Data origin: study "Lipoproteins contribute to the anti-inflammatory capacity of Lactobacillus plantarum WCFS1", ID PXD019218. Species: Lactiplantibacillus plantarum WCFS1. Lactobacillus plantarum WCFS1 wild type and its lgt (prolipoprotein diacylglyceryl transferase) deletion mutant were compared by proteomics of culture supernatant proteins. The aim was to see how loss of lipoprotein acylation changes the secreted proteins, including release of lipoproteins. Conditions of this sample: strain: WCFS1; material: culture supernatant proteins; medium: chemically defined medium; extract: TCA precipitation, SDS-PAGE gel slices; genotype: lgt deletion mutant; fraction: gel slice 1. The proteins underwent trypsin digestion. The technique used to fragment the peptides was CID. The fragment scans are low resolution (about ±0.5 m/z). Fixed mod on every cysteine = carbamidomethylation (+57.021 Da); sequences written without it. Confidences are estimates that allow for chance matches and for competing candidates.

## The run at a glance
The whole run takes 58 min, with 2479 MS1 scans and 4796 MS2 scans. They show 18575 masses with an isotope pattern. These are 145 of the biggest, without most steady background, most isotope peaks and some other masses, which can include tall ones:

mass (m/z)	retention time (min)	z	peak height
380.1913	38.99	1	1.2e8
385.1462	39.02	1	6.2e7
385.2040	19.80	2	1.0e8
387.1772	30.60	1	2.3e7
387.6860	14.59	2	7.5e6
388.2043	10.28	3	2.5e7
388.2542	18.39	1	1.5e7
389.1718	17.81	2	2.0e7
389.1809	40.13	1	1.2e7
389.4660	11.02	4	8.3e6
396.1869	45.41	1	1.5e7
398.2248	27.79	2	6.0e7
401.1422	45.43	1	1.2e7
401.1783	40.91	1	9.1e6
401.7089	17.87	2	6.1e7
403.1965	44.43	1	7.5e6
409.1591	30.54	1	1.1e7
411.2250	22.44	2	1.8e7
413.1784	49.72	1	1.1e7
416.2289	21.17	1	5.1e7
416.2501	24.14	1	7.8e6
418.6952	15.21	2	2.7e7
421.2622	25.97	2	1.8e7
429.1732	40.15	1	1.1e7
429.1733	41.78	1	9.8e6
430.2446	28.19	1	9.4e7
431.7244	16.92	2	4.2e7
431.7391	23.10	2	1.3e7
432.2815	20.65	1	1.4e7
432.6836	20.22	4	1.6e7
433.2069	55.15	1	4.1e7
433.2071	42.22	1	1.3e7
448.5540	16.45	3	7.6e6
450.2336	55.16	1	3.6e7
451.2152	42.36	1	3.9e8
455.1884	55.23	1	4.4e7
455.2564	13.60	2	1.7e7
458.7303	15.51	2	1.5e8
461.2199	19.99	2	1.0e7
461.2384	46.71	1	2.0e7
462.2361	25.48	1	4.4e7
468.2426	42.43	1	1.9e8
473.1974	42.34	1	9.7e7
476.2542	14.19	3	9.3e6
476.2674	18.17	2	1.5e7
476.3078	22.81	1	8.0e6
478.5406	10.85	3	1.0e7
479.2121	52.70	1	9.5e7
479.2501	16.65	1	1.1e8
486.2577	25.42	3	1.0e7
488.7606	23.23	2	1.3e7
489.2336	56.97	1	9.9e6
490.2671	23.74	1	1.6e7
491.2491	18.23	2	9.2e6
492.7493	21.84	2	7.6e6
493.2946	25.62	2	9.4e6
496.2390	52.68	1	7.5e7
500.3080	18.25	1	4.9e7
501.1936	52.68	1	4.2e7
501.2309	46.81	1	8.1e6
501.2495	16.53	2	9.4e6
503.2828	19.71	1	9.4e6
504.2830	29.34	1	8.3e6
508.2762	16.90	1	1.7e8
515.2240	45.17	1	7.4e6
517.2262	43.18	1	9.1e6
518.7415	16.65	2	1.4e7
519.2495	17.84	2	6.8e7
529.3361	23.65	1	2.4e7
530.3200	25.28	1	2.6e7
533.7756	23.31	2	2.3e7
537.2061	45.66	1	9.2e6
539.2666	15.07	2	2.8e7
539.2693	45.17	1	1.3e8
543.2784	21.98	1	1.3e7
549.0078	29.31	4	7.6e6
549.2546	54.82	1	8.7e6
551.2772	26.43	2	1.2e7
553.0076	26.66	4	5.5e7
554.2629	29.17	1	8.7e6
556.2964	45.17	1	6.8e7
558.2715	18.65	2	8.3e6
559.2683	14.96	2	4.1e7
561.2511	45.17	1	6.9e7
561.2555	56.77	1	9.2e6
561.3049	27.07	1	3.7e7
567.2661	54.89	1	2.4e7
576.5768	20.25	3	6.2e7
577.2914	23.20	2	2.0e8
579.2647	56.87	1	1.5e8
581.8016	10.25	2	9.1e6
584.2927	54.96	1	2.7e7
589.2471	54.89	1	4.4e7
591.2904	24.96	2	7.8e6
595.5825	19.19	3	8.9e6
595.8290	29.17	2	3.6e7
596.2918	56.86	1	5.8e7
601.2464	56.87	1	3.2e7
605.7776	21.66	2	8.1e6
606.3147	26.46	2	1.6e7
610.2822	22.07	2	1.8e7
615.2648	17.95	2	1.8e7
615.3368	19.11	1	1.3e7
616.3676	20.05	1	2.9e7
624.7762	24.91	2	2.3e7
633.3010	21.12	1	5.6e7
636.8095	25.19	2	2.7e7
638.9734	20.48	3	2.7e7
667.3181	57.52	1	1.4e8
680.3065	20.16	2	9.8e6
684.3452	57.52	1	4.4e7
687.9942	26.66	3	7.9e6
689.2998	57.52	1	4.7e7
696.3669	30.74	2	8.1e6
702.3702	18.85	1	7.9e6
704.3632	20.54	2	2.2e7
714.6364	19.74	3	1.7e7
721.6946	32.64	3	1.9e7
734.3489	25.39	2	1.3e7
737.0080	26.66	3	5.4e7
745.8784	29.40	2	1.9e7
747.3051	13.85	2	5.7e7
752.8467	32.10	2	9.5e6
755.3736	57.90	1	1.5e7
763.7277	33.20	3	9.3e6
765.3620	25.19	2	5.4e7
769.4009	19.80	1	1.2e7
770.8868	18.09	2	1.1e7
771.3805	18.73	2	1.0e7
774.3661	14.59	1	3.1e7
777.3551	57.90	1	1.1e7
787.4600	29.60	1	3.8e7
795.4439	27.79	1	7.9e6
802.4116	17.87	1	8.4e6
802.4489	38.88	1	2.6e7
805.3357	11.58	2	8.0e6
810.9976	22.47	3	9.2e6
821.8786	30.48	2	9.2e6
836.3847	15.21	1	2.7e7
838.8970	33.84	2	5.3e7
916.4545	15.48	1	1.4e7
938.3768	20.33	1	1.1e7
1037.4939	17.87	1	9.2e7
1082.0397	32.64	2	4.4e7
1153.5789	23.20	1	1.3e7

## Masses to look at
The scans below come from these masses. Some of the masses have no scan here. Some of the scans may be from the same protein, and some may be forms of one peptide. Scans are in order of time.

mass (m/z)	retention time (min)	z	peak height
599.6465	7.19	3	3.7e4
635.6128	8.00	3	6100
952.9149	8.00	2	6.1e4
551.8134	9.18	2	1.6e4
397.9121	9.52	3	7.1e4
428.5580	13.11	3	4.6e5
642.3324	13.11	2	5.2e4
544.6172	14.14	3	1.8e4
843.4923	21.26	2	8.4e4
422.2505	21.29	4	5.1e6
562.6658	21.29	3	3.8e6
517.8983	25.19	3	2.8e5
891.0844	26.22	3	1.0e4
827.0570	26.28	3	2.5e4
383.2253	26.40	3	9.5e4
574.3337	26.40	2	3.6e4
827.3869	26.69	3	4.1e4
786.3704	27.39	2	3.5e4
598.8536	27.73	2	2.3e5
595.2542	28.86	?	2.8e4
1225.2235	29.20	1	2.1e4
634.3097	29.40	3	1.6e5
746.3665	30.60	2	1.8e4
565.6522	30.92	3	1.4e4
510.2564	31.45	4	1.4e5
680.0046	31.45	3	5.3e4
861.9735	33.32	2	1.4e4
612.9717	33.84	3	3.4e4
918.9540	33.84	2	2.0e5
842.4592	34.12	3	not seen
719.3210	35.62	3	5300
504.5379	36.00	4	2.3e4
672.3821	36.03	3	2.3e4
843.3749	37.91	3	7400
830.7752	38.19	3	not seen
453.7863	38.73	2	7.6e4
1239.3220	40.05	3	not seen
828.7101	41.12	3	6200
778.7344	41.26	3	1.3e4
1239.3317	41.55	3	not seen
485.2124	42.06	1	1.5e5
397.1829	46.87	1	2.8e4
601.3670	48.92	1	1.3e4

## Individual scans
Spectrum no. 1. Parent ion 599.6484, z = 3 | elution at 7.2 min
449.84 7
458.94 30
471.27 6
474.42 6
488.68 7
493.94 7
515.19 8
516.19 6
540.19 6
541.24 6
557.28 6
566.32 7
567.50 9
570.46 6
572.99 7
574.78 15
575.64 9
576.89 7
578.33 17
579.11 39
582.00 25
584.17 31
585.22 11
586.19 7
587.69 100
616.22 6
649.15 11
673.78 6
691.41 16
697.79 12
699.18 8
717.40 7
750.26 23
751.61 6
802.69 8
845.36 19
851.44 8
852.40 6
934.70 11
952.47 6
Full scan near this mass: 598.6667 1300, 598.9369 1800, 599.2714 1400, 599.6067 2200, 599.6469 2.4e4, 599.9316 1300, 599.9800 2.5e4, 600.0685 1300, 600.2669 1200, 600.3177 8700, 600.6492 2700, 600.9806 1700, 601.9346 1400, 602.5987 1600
Peaks accounted for:
- b5, 515.19
- b11++, 574.78
- y6, 578.33
- b6, 616.22
- y7, 649.15
- y14++, 691.41
- b7-H2O, 699.18
- b7, 717.40
- y8, 750.26
- b8, 845.36
- y9, 851.44
- y9 isotope, 852.40
- y10, 952.47
Sequence: TGEKVTTKTTTASAS(fo)SAK
Conf.: unlikely
Other contenders: TGEKVTTKTTTASASS(fo)AK, unlikely; TGEKVTTKTTTAS(fo)ASSAK, unlikely
Protein: Extracellular protein,gamma-D-glutamate-meso-diaminopimelate muropeptidase (lp_3421, F9UUA0)

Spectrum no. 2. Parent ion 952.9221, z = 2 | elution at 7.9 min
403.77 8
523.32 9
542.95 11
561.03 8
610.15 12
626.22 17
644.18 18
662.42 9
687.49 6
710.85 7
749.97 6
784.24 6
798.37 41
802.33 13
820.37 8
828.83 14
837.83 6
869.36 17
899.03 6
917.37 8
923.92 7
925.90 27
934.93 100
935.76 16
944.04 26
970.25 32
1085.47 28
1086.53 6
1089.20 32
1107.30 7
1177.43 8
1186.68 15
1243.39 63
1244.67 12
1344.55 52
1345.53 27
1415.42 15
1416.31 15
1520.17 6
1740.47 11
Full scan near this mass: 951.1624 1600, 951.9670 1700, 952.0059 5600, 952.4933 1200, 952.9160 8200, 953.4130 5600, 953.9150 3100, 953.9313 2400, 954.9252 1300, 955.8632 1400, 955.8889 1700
Peaks accounted for:
- y5, 523.32
- b6-H2O or y11++, 542.95
- b6, 561.03
- y6, 610.15
- b7-H2O, 644.18
- b7, 662.42
- y16-H2O++, 749.97
- y8, 798.37
- b9-H2O, 802.33
- b9, 820.37
- y18-H2O++, 828.83
- y18++, 837.83
- y9, 869.36
- b10-H2O, 917.37
- prec-H2O++, 944.04
- y10, 970.25
- y11, 1085.47
- y11 isotope, 1086.53
- b12-H2O, 1089.20
- b12, 1107.30
- b13-NH3, 1177.43
- y12, 1186.68
- y13, 1243.39
- y14, 1344.55
- y14 isotope, 1345.53
- y15, 1415.42
- y15 isotope, 1416.31
- b19-H2O, 1740.47
Sequence: DDGTTATGTDTASTSSSTTK
Conf.: confident
Protein: Cell surface protein, LPXTG-motif cell wall anchor (lp_2925, F9US12)

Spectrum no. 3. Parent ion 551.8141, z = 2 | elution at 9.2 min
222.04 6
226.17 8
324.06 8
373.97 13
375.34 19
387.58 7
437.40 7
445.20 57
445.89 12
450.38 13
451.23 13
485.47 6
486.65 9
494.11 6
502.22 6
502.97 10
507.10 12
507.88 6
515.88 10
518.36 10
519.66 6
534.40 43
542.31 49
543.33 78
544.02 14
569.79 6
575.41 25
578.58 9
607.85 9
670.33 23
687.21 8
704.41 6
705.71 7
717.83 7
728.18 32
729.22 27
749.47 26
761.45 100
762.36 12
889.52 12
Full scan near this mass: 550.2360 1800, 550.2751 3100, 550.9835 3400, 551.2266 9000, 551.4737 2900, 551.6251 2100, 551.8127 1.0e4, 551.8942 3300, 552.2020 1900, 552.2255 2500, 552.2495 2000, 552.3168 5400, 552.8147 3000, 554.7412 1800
Peaks accounted for:
- y3, 375.34
- y8++, 445.20
- y9++, 502.22
- prec-H2O++, 542.31
- y5, 575.41
- y6, 704.41
- y7, 761.45
- y7 isotope, 762.36
- y8, 889.52
Sequence: VNKGETVTVR
Conf.: confident
Protein: Prophage P2a protein 7 extracellular protein with lipoprotein anchor (lp_2450, F9UQY9)

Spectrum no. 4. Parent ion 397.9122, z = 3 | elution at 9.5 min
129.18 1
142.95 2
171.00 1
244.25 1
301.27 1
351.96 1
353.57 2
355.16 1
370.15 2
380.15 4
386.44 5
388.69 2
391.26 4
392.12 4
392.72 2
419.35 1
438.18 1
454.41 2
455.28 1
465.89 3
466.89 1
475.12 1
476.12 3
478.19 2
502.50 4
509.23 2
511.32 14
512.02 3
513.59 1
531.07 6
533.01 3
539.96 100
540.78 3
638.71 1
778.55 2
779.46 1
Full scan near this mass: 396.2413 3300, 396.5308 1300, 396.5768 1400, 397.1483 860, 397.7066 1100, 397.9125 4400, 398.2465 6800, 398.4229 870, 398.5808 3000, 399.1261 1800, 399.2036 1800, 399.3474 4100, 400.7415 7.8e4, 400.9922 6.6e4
Peaks accounted for:
- prec-H2O+++, 392.12
- b9-H2O++, 465.89
- y8++, 476.12
- y9-H2O++, 502.50
- y9++, 511.32
- y10++, 539.96
Sequence: IGAIVTKQHPK
Conf.: confident
Protein: Cystine ABC transporter, substrate binding protein (lp_3209, F9UTB5)

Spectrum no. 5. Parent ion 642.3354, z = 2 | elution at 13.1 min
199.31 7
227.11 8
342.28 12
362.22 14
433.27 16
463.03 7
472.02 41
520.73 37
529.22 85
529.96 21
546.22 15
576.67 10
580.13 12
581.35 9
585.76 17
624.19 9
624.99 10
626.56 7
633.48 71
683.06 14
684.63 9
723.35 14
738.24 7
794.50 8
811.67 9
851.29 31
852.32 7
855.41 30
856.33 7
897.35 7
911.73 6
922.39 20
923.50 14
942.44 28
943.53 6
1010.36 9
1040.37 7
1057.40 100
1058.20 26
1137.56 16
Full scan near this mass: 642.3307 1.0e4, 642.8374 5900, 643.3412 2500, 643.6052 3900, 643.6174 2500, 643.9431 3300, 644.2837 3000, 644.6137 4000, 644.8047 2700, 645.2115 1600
Peaks accounted for:
- a2, 199.31
- b2, 227.11
- b3 or y6++, 342.28
- y3, 362.22
- y4, 433.27
- y9++, 472.02
- y10++, 529.22
- y5, 546.22
- y11++, 585.76
- prec-H2O++, 633.48
- b7, 738.24
- b8, 851.29
- b8 isotope, 852.32
- y8, 855.41
- y8 isotope, 856.33
- b9, 922.39
- b9 isotope, 923.50
- y9, 942.44
- y9 isotope, 943.53
- y10-NH3, 1040.37
- y10, 1057.40
- y10 isotope, 1058.20
- b11, 1137.56
Sequence: LIDSGDHIASQK
Conf.: confident
Protein: Cystine ABC transporter, substrate binding protein (lp_3209, F9UTB5)

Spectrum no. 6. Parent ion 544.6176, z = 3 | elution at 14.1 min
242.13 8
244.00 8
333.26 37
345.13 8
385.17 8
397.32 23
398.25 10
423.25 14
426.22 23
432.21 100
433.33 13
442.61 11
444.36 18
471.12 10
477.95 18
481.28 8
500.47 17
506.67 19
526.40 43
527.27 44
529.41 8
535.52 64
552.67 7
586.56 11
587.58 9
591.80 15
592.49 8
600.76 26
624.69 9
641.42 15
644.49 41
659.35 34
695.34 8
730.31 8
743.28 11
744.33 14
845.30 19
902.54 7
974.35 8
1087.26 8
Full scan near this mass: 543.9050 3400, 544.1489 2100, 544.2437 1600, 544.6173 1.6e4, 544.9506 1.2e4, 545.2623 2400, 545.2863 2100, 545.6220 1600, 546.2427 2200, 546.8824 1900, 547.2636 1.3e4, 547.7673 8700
Peaks accounted for:
- b2, 242.13
- b5++, 244.00
- y3, 333.26
- y7-H2O++, 385.17
- b8++, 423.25
- y4, 432.21
- y4 isotope, 433.33
- y5-H2O, 527.27
- b11-H2O++, 591.80
- b11++, 600.76
- b12-H2O++ or y6-H2O, 641.42
- y6, 659.35
- b7, 730.31
- b8, 845.30
- y8, 902.54
- b10, 1087.26
Sequence: IKGTSDQDQNLVSAR
Conf.: confident
Protein: Serine-type D-Ala-D-Ala carboxypeptidase (dacA2, F9UN64)

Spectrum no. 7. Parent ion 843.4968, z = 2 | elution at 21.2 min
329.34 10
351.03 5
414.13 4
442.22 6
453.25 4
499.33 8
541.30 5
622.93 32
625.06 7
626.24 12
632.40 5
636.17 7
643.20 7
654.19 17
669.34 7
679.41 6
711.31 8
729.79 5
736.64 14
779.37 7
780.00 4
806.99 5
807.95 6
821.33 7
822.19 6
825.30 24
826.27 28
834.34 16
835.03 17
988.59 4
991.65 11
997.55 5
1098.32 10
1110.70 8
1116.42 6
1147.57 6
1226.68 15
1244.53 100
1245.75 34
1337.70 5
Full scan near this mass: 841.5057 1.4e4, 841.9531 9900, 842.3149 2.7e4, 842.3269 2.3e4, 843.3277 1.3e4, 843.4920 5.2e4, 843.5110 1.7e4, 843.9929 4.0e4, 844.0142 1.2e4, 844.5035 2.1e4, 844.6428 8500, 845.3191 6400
Peaks accounted for:
- b3, 329.34
- b4, 442.22
- y12++, 622.93
- y13++, 679.41
- y14++, 736.64
- prec-H2O++, 834.34
- y9, 991.65
- b11, 1110.70
- y11, 1147.57
- y12-H2O, 1226.68
- y12, 1244.53
- b13, 1337.70
Sequence: TINIPGVKTGEKVTTK
Conf.: probable
Protein: Extracellular protein,gamma-D-glutamate-meso-diaminopimelate muropeptidase (lp_3421, F9UUA0)

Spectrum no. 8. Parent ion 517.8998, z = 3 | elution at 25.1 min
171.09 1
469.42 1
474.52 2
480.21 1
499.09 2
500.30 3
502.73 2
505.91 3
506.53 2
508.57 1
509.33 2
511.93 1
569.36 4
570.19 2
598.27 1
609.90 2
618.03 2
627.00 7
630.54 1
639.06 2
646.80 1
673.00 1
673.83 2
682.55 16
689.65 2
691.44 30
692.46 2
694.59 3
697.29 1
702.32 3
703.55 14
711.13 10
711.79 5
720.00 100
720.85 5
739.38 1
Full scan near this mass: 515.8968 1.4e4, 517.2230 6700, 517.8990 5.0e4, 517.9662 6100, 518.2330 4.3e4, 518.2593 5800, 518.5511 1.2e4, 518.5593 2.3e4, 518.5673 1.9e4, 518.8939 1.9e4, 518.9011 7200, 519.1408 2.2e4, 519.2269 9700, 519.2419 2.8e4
Peaks accounted for: no assignments
Sequence: no confident match

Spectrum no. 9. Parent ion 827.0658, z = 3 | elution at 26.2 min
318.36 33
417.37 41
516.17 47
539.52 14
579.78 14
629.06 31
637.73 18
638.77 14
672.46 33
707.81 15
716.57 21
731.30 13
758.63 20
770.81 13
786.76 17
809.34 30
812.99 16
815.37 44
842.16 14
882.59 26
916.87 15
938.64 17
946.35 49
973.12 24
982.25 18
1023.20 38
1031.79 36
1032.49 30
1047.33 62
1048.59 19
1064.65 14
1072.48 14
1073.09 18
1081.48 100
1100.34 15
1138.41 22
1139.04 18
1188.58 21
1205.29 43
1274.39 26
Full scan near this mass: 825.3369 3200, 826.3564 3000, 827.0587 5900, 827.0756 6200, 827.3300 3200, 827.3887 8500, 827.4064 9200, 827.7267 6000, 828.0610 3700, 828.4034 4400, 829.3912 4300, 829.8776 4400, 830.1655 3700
Peaks accounted for:
- y3, 318.36
- y4, 417.37
- y5, 516.17
- y6, 629.06
- b12++, 637.73
- b13-H2O++, 672.46
- b14-H2O++, 707.81
- b14++ or y7, 716.57
- b17++, 882.59
- b18-H2O++, 916.87
- y19++, 938.64
- y9, 946.35
- b19++, 982.25
- b20++, 1031.79
- y10, 1047.33
- y21-H2O++, 1048.59
- b21-H2O++, 1072.48
- b21++, 1081.48
- y11-H2O, 1100.34
- b22++, 1138.41
- y12, 1205.29
- b12, 1274.39
Sequence: YDSTHGTLNADVSATDDSIVVNGK
Conf.: probable
Protein: Glyceraldehyde-3-phosphate dehydrogenase (gapB, F9UM10)

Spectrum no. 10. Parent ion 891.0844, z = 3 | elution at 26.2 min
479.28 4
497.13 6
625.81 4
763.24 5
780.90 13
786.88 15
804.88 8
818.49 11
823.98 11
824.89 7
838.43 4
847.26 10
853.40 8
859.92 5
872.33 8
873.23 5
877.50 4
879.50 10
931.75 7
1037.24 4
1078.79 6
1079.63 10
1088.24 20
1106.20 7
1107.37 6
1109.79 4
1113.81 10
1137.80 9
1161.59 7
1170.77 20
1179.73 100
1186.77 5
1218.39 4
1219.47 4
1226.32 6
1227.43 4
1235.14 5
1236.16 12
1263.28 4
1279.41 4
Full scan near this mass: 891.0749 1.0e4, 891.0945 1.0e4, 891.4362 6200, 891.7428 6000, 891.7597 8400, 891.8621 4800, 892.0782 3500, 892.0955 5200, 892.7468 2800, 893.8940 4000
Peaks accounted for: no assignments
Sequence: unidentified

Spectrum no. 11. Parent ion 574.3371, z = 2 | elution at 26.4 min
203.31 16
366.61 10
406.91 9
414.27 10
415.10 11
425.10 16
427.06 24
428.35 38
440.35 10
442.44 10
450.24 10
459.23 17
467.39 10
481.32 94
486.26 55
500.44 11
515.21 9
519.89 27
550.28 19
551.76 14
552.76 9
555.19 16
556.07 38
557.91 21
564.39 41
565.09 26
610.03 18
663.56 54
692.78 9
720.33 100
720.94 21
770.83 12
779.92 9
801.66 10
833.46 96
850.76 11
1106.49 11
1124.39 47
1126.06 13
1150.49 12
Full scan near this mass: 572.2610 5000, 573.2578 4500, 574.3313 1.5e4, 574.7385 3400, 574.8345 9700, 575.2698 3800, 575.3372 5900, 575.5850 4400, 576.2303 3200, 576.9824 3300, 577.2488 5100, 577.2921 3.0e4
Peaks accounted for:
- b4, 428.35
- b5-H2O, 467.39
- y9++, 481.32
- y5, 550.28
- y6, 663.56
- y7, 720.33
- y8, 833.46
Sequence: SVKIGINGFGR
Conf.: confident
Protein: Glyceraldehyde-3-phosphate dehydrogenase (gapB, F9UM10)

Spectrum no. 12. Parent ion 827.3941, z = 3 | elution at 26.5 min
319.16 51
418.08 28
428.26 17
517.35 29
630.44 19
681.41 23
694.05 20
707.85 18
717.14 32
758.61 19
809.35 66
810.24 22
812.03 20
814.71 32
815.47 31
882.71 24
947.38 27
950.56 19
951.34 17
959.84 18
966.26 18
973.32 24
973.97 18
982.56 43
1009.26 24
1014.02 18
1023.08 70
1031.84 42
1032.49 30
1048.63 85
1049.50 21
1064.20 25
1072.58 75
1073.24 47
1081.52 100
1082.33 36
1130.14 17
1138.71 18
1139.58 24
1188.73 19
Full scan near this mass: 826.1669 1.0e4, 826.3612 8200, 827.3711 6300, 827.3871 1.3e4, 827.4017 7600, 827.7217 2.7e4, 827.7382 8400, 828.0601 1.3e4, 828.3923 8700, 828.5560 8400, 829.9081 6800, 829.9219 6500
Against scan 9, the neutral mass is about 0.98 Da heavier. Recurring here: that scan's b17++, b19++, b20++ and b21++.
Peaks accounted for:
- y3, 319.16
- y4, 418.08
- y5, 517.35
- y6, 630.44
- b13++, 681.41
- b14-H2O++, 707.85
- b14++ or y7, 717.14
- b17++, 882.71
- y9, 947.38
- b19-H2O++, 973.32
- b19++, 982.56
- b20-H2O++, 1023.08
- b20++, 1031.84
- y10, 1048.63
- y10 isotope, 1049.50
- b21-H2O++, 1072.58
- b21++, 1081.52
- b22-H2O++, 1130.14
Sequence: YDSTHGTLNADVSATDDSIVVN(deam)GK
Conf.: probable
Protein: Glyceraldehyde-3-phosphate dehydrogenase (gapB, F9UM10)

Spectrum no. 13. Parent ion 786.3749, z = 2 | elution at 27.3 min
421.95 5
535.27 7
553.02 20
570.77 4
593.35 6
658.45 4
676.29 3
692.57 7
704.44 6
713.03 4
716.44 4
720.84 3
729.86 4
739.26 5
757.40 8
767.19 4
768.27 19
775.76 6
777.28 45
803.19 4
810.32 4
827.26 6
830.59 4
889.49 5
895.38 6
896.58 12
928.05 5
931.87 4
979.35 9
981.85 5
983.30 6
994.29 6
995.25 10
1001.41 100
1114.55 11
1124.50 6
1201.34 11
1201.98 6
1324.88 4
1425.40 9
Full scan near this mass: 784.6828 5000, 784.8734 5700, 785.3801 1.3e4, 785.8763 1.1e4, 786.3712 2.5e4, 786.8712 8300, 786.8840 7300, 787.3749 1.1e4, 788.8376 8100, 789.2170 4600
Peaks accounted for: no assignments
Sequence: not identified

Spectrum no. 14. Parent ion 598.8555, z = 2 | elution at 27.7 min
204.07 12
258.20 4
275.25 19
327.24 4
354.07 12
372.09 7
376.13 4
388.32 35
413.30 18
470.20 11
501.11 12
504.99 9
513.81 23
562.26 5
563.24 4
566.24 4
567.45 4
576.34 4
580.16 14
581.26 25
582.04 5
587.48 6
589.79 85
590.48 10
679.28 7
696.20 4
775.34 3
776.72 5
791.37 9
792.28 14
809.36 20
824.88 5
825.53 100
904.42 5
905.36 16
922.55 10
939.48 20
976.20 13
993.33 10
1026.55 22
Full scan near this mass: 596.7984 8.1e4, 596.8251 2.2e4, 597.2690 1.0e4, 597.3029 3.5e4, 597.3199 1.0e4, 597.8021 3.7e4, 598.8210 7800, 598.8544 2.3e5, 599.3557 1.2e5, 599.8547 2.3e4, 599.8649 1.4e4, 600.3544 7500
Peaks accounted for:
- y2, 204.07
- y3, 275.25
- b4-H2O, 354.07
- b4, 372.09
- y4, 388.32
- y8++, 413.30
- y9++, 470.20
- y5, 501.11
- y10++, 513.81
- b6-NH3, 566.24
- prec-H2O++, 589.79
- b7-NH3, 679.28
- b7, 696.20
- b8-H2O, 791.37
- b8-NH3, 792.28
- b8, 809.36
- y8, 825.53
- b9-H2O, 904.42
- b9-NH3, 905.36
- b9, 922.55
- y9, 939.48
- b10, 993.33
- y10, 1026.55
Sequence: GLSNPNLIIAGK
Conf.: confident
Protein: Extracellular protein,gamma-D-glutamate-meso-diaminopimelate muropeptidase (lp_3421, F9UUA0)

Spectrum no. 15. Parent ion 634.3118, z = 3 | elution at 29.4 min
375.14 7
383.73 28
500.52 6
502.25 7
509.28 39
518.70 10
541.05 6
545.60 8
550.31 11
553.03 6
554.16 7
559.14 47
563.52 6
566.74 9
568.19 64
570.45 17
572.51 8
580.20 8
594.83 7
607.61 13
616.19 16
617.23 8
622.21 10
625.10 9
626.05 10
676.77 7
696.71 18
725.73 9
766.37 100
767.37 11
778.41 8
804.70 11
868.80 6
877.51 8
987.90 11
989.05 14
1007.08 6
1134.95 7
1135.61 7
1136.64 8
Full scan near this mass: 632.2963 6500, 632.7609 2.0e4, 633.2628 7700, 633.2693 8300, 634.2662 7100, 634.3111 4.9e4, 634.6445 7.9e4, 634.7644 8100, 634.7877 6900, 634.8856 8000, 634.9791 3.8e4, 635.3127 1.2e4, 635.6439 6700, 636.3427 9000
Peaks accounted for:
- y6++, 383.73
- y4, 509.28
- b10++, 518.70
- b11-H2O++, 559.14
- b11++, 568.19
- y5, 580.20
- b13++, 696.71
- y13++, 725.73
- y6, 766.37
- y6 isotope, 767.37
- b14++, 778.41
- b16-H2O++, 868.80
- b11, 1135.61
Sequence: DSM(ox)TIKAGDTVWAYAQK
Conf.: confident
Protein: Extracellular protein,gamma-D-glutamate-meso-diaminopimelate muropeptidase (lp_3421, F9UUA0)

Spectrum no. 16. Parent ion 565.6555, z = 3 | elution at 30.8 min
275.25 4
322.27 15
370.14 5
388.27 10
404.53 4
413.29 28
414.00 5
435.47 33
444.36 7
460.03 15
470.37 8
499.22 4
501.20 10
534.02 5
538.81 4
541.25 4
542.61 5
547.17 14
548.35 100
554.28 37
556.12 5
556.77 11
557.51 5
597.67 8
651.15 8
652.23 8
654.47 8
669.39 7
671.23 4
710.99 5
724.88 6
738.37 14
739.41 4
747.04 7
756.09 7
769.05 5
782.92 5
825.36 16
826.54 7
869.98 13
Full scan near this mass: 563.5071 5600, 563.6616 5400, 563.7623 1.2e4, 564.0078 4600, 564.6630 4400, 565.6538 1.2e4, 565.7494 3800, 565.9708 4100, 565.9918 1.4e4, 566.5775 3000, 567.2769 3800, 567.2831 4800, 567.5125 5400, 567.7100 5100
Relative to scan 14, this peptide measures about 498.25 Da heavier. Recurring here: that scan's y4, y5, y8, y8++ and y9++.
Peaks accounted for:
- y4, 388.27
- y8++, 413.29
- b9++, 435.47
- y9++, 470.37
- b5, 499.22
- y5, 501.20
- b11++, 541.25
- b6, 556.12
- b12++, 597.67
- b7-H2O, 651.15
- b13++, 654.47
- b7, 669.39
- b14++, 710.99
- y8, 825.36
- y8 isotope, 826.54
Sequence: IAEANGLSNPNLIIAGK
Conf.: confident
Protein: Extracellular protein,gamma-D-glutamate-meso-diaminopimelate muropeptidase (lp_3421, F9UUA0)

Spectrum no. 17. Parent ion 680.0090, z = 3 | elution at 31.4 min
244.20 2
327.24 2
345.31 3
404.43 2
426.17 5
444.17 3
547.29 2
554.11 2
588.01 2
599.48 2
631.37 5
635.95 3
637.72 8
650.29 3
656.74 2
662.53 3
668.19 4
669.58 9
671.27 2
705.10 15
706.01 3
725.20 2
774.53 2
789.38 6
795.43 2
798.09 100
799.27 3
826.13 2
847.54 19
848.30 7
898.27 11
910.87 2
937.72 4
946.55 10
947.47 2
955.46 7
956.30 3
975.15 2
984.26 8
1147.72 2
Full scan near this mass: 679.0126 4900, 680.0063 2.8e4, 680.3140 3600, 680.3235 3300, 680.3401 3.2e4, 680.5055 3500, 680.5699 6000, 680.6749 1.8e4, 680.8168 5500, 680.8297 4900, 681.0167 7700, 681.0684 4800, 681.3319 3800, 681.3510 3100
Peaks accounted for:
- b4, 345.31
- b5-H2O, 426.17
- b5, 444.17
- y5, 547.29
- y11++, 669.58
- y12++, 705.10
- y13++, 798.09
- y7 or y14++, 847.54
- y15++, 898.27
- b17++ or y16-H2O++, 946.55
- y16++, 955.46
- y17-H2O++, 975.15
- y17++, 984.26
Sequence: AGDTVWAYAQKYHVSVDK
Conf.: confident
Protein: Extracellular protein,gamma-D-glutamate-meso-diaminopimelate muropeptidase (lp_3421, F9UUA0)

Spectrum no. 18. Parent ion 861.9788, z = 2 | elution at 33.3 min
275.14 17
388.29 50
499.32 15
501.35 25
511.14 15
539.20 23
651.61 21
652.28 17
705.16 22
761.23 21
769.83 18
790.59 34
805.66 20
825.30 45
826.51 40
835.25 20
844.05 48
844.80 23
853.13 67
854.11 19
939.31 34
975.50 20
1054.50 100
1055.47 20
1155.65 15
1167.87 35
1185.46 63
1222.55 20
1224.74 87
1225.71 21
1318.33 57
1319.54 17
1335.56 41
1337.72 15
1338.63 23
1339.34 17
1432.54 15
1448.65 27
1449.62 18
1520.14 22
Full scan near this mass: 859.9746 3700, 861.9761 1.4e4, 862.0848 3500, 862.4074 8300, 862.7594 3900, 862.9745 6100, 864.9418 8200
Against scan 16, this peptide measures about 28.00 Da heavier. Shared peaks include scan 16's b5, y4, y5 and y8.
Peaks accounted for:
- y3, 275.14
- y4, 388.29
- b5, 499.32
- y5, 501.35
- b6-NH3, 539.20
- b7-NH3, 652.28
- y15++, 769.83
- y16++, 805.66
- y8, 825.30
- prec-H2O++, 853.13
- y9, 939.31
- y10, 1054.50
- y10 isotope, 1055.47
- y11, 1167.87
- b12, 1222.55
- y12, 1224.74
- y12 isotope, 1225.71
- b13, 1335.56
- y13, 1338.63
- b14, 1448.65
- b14 isotope, 1449.62
Sequence: IAEANGLS(fo)NPNLIIAGK
Conf.: probable
Protein: Extracellular protein,gamma-D-glutamate-meso-diaminopimelate muropeptidase (lp_3421, F9UUA0)

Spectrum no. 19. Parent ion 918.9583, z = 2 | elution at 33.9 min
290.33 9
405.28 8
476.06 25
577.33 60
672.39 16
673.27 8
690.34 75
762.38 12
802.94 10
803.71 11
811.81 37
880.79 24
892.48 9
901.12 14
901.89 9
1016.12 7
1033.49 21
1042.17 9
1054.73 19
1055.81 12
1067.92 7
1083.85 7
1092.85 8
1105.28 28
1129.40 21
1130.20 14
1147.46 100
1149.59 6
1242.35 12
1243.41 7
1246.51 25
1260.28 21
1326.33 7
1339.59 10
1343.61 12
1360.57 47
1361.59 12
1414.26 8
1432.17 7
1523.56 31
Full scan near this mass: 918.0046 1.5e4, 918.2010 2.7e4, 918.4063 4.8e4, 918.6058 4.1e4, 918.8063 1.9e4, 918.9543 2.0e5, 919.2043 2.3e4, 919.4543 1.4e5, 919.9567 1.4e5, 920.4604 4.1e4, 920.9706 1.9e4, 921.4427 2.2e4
Peaks accounted for:
- y2, 290.33
- y3, 405.28
- y4, 476.06
- y5, 577.33
- y6 or b6, 690.34
- y13++, 762.38
- y14-H2O++, 802.94
- y14++, 811.81
- y9, 1033.49
- b10-H2O or y10-H2O, 1129.40
- y10, 1147.46
- y11, 1246.51
- b12-H2O or y12-NH3, 1343.61
- y12, 1360.57
- y13, 1523.56
Sequence: TIVYNVNDDILTADDR
Conf.: confident
Protein: Glyceraldehyde-3-phosphate dehydrogenase (gapB, F9UM10)

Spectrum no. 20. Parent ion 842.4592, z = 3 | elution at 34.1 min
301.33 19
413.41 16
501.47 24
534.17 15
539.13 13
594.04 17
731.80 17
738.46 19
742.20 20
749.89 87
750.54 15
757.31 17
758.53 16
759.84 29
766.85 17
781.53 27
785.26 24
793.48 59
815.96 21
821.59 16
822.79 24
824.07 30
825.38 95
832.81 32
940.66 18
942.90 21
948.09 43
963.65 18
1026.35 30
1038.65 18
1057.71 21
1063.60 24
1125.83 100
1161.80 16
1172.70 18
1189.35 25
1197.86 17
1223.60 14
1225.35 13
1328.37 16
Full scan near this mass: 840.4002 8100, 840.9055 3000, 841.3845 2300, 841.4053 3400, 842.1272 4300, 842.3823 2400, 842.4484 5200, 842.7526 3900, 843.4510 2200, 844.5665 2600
Peaks accounted for:
- b2, 301.33
- y8++, 413.41
- y5, 501.47
- b14++, 749.89
- b15++, 793.48
- y8, 825.38
- b21++, 1125.83
Sequence: YHVSVDKIAEAN(deam)GLSNPNLIIAGK as its M+1 isotope
Conf.: possible
Other contenders: YHVSVDKIAEAN(deam)GLSN(deam)PNLIIAGK, unlikely
Protein: Extracellular protein,gamma-D-glutamate-meso-diaminopimelate muropeptidase (lp_3421, F9UUA0)

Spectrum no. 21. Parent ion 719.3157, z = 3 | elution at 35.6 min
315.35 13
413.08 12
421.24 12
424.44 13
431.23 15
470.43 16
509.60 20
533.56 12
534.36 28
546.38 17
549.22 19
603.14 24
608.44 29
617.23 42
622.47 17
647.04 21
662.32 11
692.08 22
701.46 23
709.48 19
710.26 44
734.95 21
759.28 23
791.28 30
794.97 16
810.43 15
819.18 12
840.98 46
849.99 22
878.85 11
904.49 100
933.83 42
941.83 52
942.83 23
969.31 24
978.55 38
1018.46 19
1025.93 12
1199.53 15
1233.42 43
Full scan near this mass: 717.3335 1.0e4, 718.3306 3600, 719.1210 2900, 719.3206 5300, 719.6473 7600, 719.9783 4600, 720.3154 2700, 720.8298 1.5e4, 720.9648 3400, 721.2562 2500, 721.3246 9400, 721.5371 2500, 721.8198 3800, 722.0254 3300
Peaks accounted for:
- y3, 421.24
- y4, 549.22
- b5-H2O, 603.14
- y5, 709.48
- y12-H2O++, 759.28
- y6, 810.43
- y13-H2O++, 840.98
- y13++, 849.99
- b15++, 941.83
- y15-H2O++, 969.31
- y15++, 978.55
- b10, 1199.53
Sequence: TVAWYDNEYGFTCQM(ox)VR
Conf.: confident
Protein: Glyceraldehyde-3-phosphate dehydrogenase (gapB, F9UM10)

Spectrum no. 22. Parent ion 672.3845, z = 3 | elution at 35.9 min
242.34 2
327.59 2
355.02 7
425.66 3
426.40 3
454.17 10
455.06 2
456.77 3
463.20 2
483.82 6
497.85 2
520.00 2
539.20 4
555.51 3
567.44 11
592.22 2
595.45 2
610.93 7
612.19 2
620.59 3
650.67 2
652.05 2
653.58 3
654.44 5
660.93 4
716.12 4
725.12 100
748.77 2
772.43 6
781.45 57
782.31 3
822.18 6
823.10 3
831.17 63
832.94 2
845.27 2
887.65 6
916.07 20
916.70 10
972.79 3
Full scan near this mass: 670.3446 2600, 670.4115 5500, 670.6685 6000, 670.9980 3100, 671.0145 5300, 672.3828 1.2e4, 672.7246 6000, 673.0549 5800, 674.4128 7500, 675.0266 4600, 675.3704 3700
Peaks accounted for:
- b4, 355.02
- b5, 454.17
- b5 isotope, 455.06
- y9++, 497.85
- b6, 567.44
- y13++, 725.12
- y14++, 781.45
- y15++, 831.17
- y16++, 887.65
- y17++, 916.07
Sequence: ALGLVIPELN(deam)GKLQGHAQR
Conf.: probable
Protein: Glyceraldehyde-3-phosphate dehydrogenase (gapB, F9UM10)

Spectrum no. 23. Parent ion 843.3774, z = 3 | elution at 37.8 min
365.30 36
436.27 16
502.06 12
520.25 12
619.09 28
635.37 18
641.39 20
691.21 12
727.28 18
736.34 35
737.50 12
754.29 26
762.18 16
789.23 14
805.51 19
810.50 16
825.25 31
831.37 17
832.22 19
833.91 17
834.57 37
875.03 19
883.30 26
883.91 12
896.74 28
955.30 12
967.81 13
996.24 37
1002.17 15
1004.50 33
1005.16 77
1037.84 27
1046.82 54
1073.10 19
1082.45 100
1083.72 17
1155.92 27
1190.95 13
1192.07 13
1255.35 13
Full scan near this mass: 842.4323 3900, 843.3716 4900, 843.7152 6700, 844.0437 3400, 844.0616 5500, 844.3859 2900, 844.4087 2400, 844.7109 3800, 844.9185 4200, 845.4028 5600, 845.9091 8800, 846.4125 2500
Peaks accounted for:
- y3, 365.30
- y4, 436.27
- b5, 520.25
- y6, 635.37
- b11-H2O++, 641.39
- y7, 736.34
- y7 isotope, 737.50
- y14++, 810.50
- y15++, 875.03
- y8, 883.30
- b15++, 896.74
- y17++, 1005.16
- b18++, 1046.82
- b19++, 1082.45
- b20++, 1155.92
Sequence: TFIGTPYEQM(ox)DCS(fo)AFTQAAFAK
Conf.: unlikely
Protein: Extracellular protein,gamma-D-glutamate-meso-diaminopimelate muropeptidase (lp_3421, F9UUA0), if the peptide is right

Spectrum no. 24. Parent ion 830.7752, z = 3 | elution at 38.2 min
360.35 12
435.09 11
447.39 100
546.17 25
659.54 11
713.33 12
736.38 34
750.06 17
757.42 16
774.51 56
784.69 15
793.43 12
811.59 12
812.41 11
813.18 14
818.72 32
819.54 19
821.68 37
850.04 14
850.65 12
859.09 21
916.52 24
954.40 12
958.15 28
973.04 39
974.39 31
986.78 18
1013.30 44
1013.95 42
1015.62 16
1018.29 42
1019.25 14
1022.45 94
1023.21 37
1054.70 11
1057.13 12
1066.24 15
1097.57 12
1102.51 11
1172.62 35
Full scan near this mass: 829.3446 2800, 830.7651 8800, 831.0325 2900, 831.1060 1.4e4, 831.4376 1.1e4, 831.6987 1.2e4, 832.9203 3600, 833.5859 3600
Peaks accounted for:
- y3, 360.35
- y4, 447.39
- y5, 546.17
- y6, 659.54
- b7, 713.33
- b14-H2O++, 750.06
- y7-NH3, 757.42
- y7, 774.51
- b8-NH3 or b15-H2O++, 793.43
- b16-H2O++, 850.04
- b16++, 859.09
- b17++, 916.52
- b18++, 973.04
- y9, 974.39
- b19++, 1022.45
- b20-H2O++, 1057.13
- b20++, 1066.24
- y10, 1102.51
Sequence: RLGATITPTDSFQQSIDLVSQGR
Conf.: probable
Protein: Cystine ABC transporter, substrate binding protein (lp_3209, F9UTB5)

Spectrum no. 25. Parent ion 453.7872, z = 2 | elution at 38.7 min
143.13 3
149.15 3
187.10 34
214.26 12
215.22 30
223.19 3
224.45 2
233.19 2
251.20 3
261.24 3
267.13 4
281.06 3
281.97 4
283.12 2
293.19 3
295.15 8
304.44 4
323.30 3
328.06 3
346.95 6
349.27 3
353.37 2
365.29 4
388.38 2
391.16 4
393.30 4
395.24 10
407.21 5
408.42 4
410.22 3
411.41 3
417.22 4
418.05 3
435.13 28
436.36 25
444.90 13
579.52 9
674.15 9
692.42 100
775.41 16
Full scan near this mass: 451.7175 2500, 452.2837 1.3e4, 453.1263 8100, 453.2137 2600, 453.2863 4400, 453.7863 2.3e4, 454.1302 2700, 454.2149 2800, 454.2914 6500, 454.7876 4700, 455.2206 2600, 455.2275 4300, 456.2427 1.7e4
Peaks accounted for:
- a2, 187.10
- b2, 215.22
- y2, 233.19
- prec-H2O++, 444.90
- y5, 579.52
- y6, 692.42
- b7, 775.41
Sequence: TLLKFATL
Conf.: likely
Protein: Glyceraldehyde-3-phosphate dehydrogenase (gapB, F9UM10), if the peptide is right

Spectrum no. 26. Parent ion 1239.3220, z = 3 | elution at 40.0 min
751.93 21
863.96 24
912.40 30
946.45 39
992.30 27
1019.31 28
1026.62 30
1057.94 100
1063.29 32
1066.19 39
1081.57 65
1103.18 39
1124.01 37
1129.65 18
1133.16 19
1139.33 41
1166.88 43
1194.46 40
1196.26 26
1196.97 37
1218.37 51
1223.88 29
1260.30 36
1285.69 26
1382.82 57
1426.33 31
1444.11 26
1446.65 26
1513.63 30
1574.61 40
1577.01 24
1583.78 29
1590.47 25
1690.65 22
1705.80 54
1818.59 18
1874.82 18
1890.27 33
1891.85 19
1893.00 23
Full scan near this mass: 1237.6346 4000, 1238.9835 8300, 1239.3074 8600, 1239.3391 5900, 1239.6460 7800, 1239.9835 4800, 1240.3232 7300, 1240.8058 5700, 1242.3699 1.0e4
Peaks accounted for:
- y18++, 912.40
- b17++, 946.45
- y10, 1026.62
- y21++, 1063.29
- b21++, 1166.88
- y12, 1196.97
- b23++, 1260.30
- y14, 1382.82
- y27++, 1426.33
- b17-NH3, 1874.82
- b17, 1891.85
- b17 isotope, 1893.00
Sequence: AGDTVWAYAQKYHVSVDKIAEAN(deam)GLSNPNLIIAGK as its M+1 isotope
Conf.: probable
Protein: Extracellular protein,gamma-D-glutamate-meso-diaminopimelate muropeptidase (lp_3421, F9UUA0)

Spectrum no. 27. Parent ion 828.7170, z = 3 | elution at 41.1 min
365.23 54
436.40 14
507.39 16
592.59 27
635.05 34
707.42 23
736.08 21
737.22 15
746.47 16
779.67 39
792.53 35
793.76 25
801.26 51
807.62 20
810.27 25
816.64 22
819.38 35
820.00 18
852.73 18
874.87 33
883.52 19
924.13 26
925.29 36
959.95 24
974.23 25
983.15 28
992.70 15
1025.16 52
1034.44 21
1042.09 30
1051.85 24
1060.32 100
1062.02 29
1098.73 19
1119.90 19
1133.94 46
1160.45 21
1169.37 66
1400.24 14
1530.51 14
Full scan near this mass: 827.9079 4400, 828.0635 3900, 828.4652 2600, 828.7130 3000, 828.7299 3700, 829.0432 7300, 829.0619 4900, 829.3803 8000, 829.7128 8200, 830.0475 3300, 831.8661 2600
Peaks accounted for:
- y3, 365.23
- y11-NH3++ or y11-H2O++, 592.59
- y6, 635.05
- y7, 736.08
- b14++, 801.26
- y15++, 852.73
- b15++, 874.87
- b16++, 925.29
- y17-NH3++ or y17-H2O++, 974.23
- y17++, 983.15
- b18++, 1025.16
- b19++, 1060.32
- y19++, 1062.02
- b20++, 1133.94
- b21-H2O++, 1160.45
- b21++, 1169.37
- b13, 1530.51
Sequence: TFIGTPYEQMDCSAFTQAAFAK
Conf.: probable
Protein: Extracellular protein,gamma-D-glutamate-meso-diaminopimelate muropeptidase (lp_3421, F9UUA0)

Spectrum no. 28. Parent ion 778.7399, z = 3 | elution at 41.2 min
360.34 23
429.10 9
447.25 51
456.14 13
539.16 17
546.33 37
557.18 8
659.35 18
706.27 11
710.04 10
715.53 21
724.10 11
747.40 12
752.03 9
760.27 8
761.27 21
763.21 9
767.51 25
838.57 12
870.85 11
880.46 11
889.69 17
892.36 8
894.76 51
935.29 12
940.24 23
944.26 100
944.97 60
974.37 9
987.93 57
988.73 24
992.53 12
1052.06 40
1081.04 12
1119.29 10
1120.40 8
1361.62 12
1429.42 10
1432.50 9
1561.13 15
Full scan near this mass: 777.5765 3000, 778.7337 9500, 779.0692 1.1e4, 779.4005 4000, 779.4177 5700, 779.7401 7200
Relative to scan 24, the neutral mass is about 156.11 Da lighter. Recurring here: that scan's y3, y4, y5, y6 and y9. Shifted by that mass, divided by the ion's charge: that scan's b7 to 557.18 (b6 here), b17++ to 838.57 (b16++ here), b18++ to 894.76 (b17++ here), b19++ to 944.26 (b18++ here), b20++ to 987.93 (b19++ here).
Peaks accounted for:
- y3, 360.34
- y4-H2O, 429.10
- y4, 447.25
- b5, 456.14
- y5, 546.33
- b6, 557.18
- y6, 659.35
- b14-H2O++, 715.53
- y13-H2O++ or b14++, 724.10
- b16++, 838.57
- y16-H2O++, 880.46
- y16++, 889.69
- b17++, 894.76
- y17++, 940.24
- b18++, 944.26
- y9, 974.37
- b19++, 987.93
- b20++, 1052.06
- b21++, 1081.04
Sequence: LGATITPTDSFQQSIDLVSQGR
Conf.: probable
Protein: Cystine ABC transporter, substrate binding protein (lp_3209, F9UTB5)

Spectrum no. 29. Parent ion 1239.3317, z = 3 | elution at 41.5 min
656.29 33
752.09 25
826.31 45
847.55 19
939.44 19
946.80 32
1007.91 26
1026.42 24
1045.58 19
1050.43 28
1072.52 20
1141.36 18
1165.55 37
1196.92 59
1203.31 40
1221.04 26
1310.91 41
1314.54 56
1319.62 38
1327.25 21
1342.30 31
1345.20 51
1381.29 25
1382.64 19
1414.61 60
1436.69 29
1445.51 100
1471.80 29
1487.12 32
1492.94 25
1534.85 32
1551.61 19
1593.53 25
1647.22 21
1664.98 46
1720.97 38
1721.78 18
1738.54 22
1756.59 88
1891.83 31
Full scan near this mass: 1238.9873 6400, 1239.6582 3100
Peaks accounted for:
- y13++, 656.29
- y9, 939.44
- b17++, 946.80
- y10, 1026.42
- b10-H2O, 1045.58
- b30+++, 1072.52
- y12, 1196.92
- b25++, 1345.20
- y14, 1382.64
- b27-H2O++, 1436.69
- b27++, 1445.51
- b29++, 1551.61
- b32++, 1720.97
- b33++, 1756.59
- b17, 1891.83
Sequence: AGDTVWAYAQKYHVSVDKIAEAN(deam)GLSNPNLIIAGK as its M+1 isotope
Conf.: likely
Other contenders: AGDTVWAYAQ(deam)KYHVSVDKIAEANGLSNPNLIIAGK as its M+1 isotope, unlikely
Protein: Extracellular protein,gamma-D-glutamate-meso-diaminopimelate muropeptidase (lp_3421, F9UUA0), if the peptide is right

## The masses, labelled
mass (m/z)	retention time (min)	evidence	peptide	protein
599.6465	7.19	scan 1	TGEKVTTKTTTASAS(fo)SAK (site uncertain)	Extracellular protein,gamma-D-glutamate-meso-diaminopimelate muropeptidase (F9UUA0)
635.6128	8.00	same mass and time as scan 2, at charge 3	DDGTTATGTDTASTSSSTTK	Cell surface protein, LPXTG-motif cell wall anchor (F9US12)
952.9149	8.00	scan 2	DDGTTATGTDTASTSSSTTK	Cell surface protein, LPXTG-motif cell wall anchor (F9US12)
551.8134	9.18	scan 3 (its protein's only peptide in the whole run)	VNKGETVTVR	Prophage P2a protein 7 extracellular protein with lipoprotein anchor (F9UQY9) (rests on one peptide)
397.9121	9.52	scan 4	IGAIVTKQHPK	Cystine ABC transporter, substrate binding protein (F9UTB5)
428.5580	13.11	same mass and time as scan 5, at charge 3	LIDSGDHIASQK	Cystine ABC transporter, substrate binding protein (F9UTB5)
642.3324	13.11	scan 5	LIDSGDHIASQK	Cystine ABC transporter, substrate binding protein (F9UTB5)
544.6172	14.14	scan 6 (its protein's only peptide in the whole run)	IKGTSDQDQNLVSAR	dacA2 (rests on one peptide)
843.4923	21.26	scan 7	TINIPGVKTGEKVTTK	Extracellular protein,gamma-D-glutamate-meso-diaminopimelate muropeptidase (F9UUA0)
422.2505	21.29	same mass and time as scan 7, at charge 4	TINIPGVKTGEKVTTK	Extracellular protein,gamma-D-glutamate-meso-diaminopimelate muropeptidase (F9UUA0)
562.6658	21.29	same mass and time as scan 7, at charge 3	TINIPGVKTGEKVTTK	Extracellular protein,gamma-D-glutamate-meso-diaminopimelate muropeptidase (F9UUA0)
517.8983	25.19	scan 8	unassigned	-
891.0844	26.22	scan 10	unassigned	-
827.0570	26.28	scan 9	YDSTHGTLNADVSATDDSIVVNGK	gapB
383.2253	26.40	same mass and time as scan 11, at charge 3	SVKIGINGFGR	gapB
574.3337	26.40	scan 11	SVKIGINGFGR	gapB
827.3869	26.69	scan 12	YDSTHGTLNADVSATDDSIVVN(deam)GK	gapB
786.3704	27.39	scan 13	unassigned	-
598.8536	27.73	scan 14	GLSNPNLIIAGK	Extracellular protein,gamma-D-glutamate-meso-diaminopimelate muropeptidase (F9UUA0)
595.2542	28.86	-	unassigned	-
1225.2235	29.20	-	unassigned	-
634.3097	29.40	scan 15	DSM(ox)TIKAGDTVWAYAQK	Extracellular protein,gamma-D-glutamate-meso-diaminopimelate muropeptidase (F9UUA0)
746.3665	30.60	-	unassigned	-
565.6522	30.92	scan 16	IAEANGLSNPNLIIAGK	Extracellular protein,gamma-D-glutamate-meso-diaminopimelate muropeptidase (F9UUA0)
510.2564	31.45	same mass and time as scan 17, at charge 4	AGDTVWAYAQKYHVSVDK	Extracellular protein,gamma-D-glutamate-meso-diaminopimelate muropeptidase (F9UUA0)
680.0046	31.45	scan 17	AGDTVWAYAQKYHVSVDK	Extracellular protein,gamma-D-glutamate-meso-diaminopimelate muropeptidase (F9UUA0)
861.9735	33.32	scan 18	IAEANGLS(fo)NPNLIIAGK	Extracellular protein,gamma-D-glutamate-meso-diaminopimelate muropeptidase (F9UUA0)
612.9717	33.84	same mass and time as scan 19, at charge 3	TIVYNVNDDILTADDR	gapB
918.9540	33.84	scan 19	TIVYNVNDDILTADDR	gapB
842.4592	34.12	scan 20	YHVSVDKIAEAN(deam)GLSNPNLIIAGK as its M+1 isotope (uncertain)	Extracellular protein,gamma-D-glutamate-meso-diaminopimelate muropeptidase (F9UUA0)
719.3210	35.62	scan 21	TVAWYDNEYGFTCQM(ox)VR	gapB
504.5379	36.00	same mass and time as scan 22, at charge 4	ALGLVIPELN(deam)GKLQGHAQR	gapB
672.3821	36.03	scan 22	ALGLVIPELN(deam)GKLQGHAQR	gapB
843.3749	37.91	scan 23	TFIGTPYEQM(ox)DCS(fo)AFTQAAFAK (only a guess)	Extracellular protein,gamma-D-glutamate-meso-diaminopimelate muropeptidase (F9UUA0), if the peptide is right
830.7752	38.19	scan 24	RLGATITPTDSFQQSIDLVSQGR	Cystine ABC transporter, substrate binding protein (F9UTB5)
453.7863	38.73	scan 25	TLLKFATL (uncertain)	gapB, if the peptide is right
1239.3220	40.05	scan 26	AGDTVWAYAQKYHVSVDKIAEAN(deam)GLSNPNLIIAGK as its M+1 isotope	Extracellular protein,gamma-D-glutamate-meso-diaminopimelate muropeptidase (F9UUA0)
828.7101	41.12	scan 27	TFIGTPYEQMDCSAFTQAAFAK	Extracellular protein,gamma-D-glutamate-meso-diaminopimelate muropeptidase (F9UUA0)
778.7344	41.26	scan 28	LGATITPTDSFQQSIDLVSQGR	Cystine ABC transporter, substrate binding protein (F9UTB5)
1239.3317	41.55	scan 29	AGDTVWAYAQKYHVSVDKIAEAN(deam)GLSNPNLIIAGK as its M+1 isotope (uncertain)	Extracellular protein,gamma-D-glutamate-meso-diaminopimelate muropeptidase (F9UUA0), if the peptide is right
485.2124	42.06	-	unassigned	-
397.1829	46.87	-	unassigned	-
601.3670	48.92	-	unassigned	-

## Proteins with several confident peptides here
- Scans 1, 7, 14, 15, 16, 17, 18, 20, 26 and 27: 9 peptides of Extracellular protein,gamma-D-glutamate-meso-diaminopimelate muropeptidase (lp_3421, F9UUA0). These scans cover residues 44-110 and 273-294 of its 370 residues. Scans 23 and 29 may belong here too.
- Scans 4, 5, 24 and 28: 4 peptides of Cystine ABC transporter, substrate binding protein (lp_3209, F9UTB5). These scans cover residues 165-187 and 212-234 of its 267 residues.
- Scans 9, 11, 12, 19, 21 and 22: 5 peptides of Glyceraldehyde-3-phosphate dehydrogenase (gapB, F9UM10). These scans cover residues 2-12, 51-74, 134-149, 221-239 and 316-332 of its 340 residues. Scan 25 may belong here too.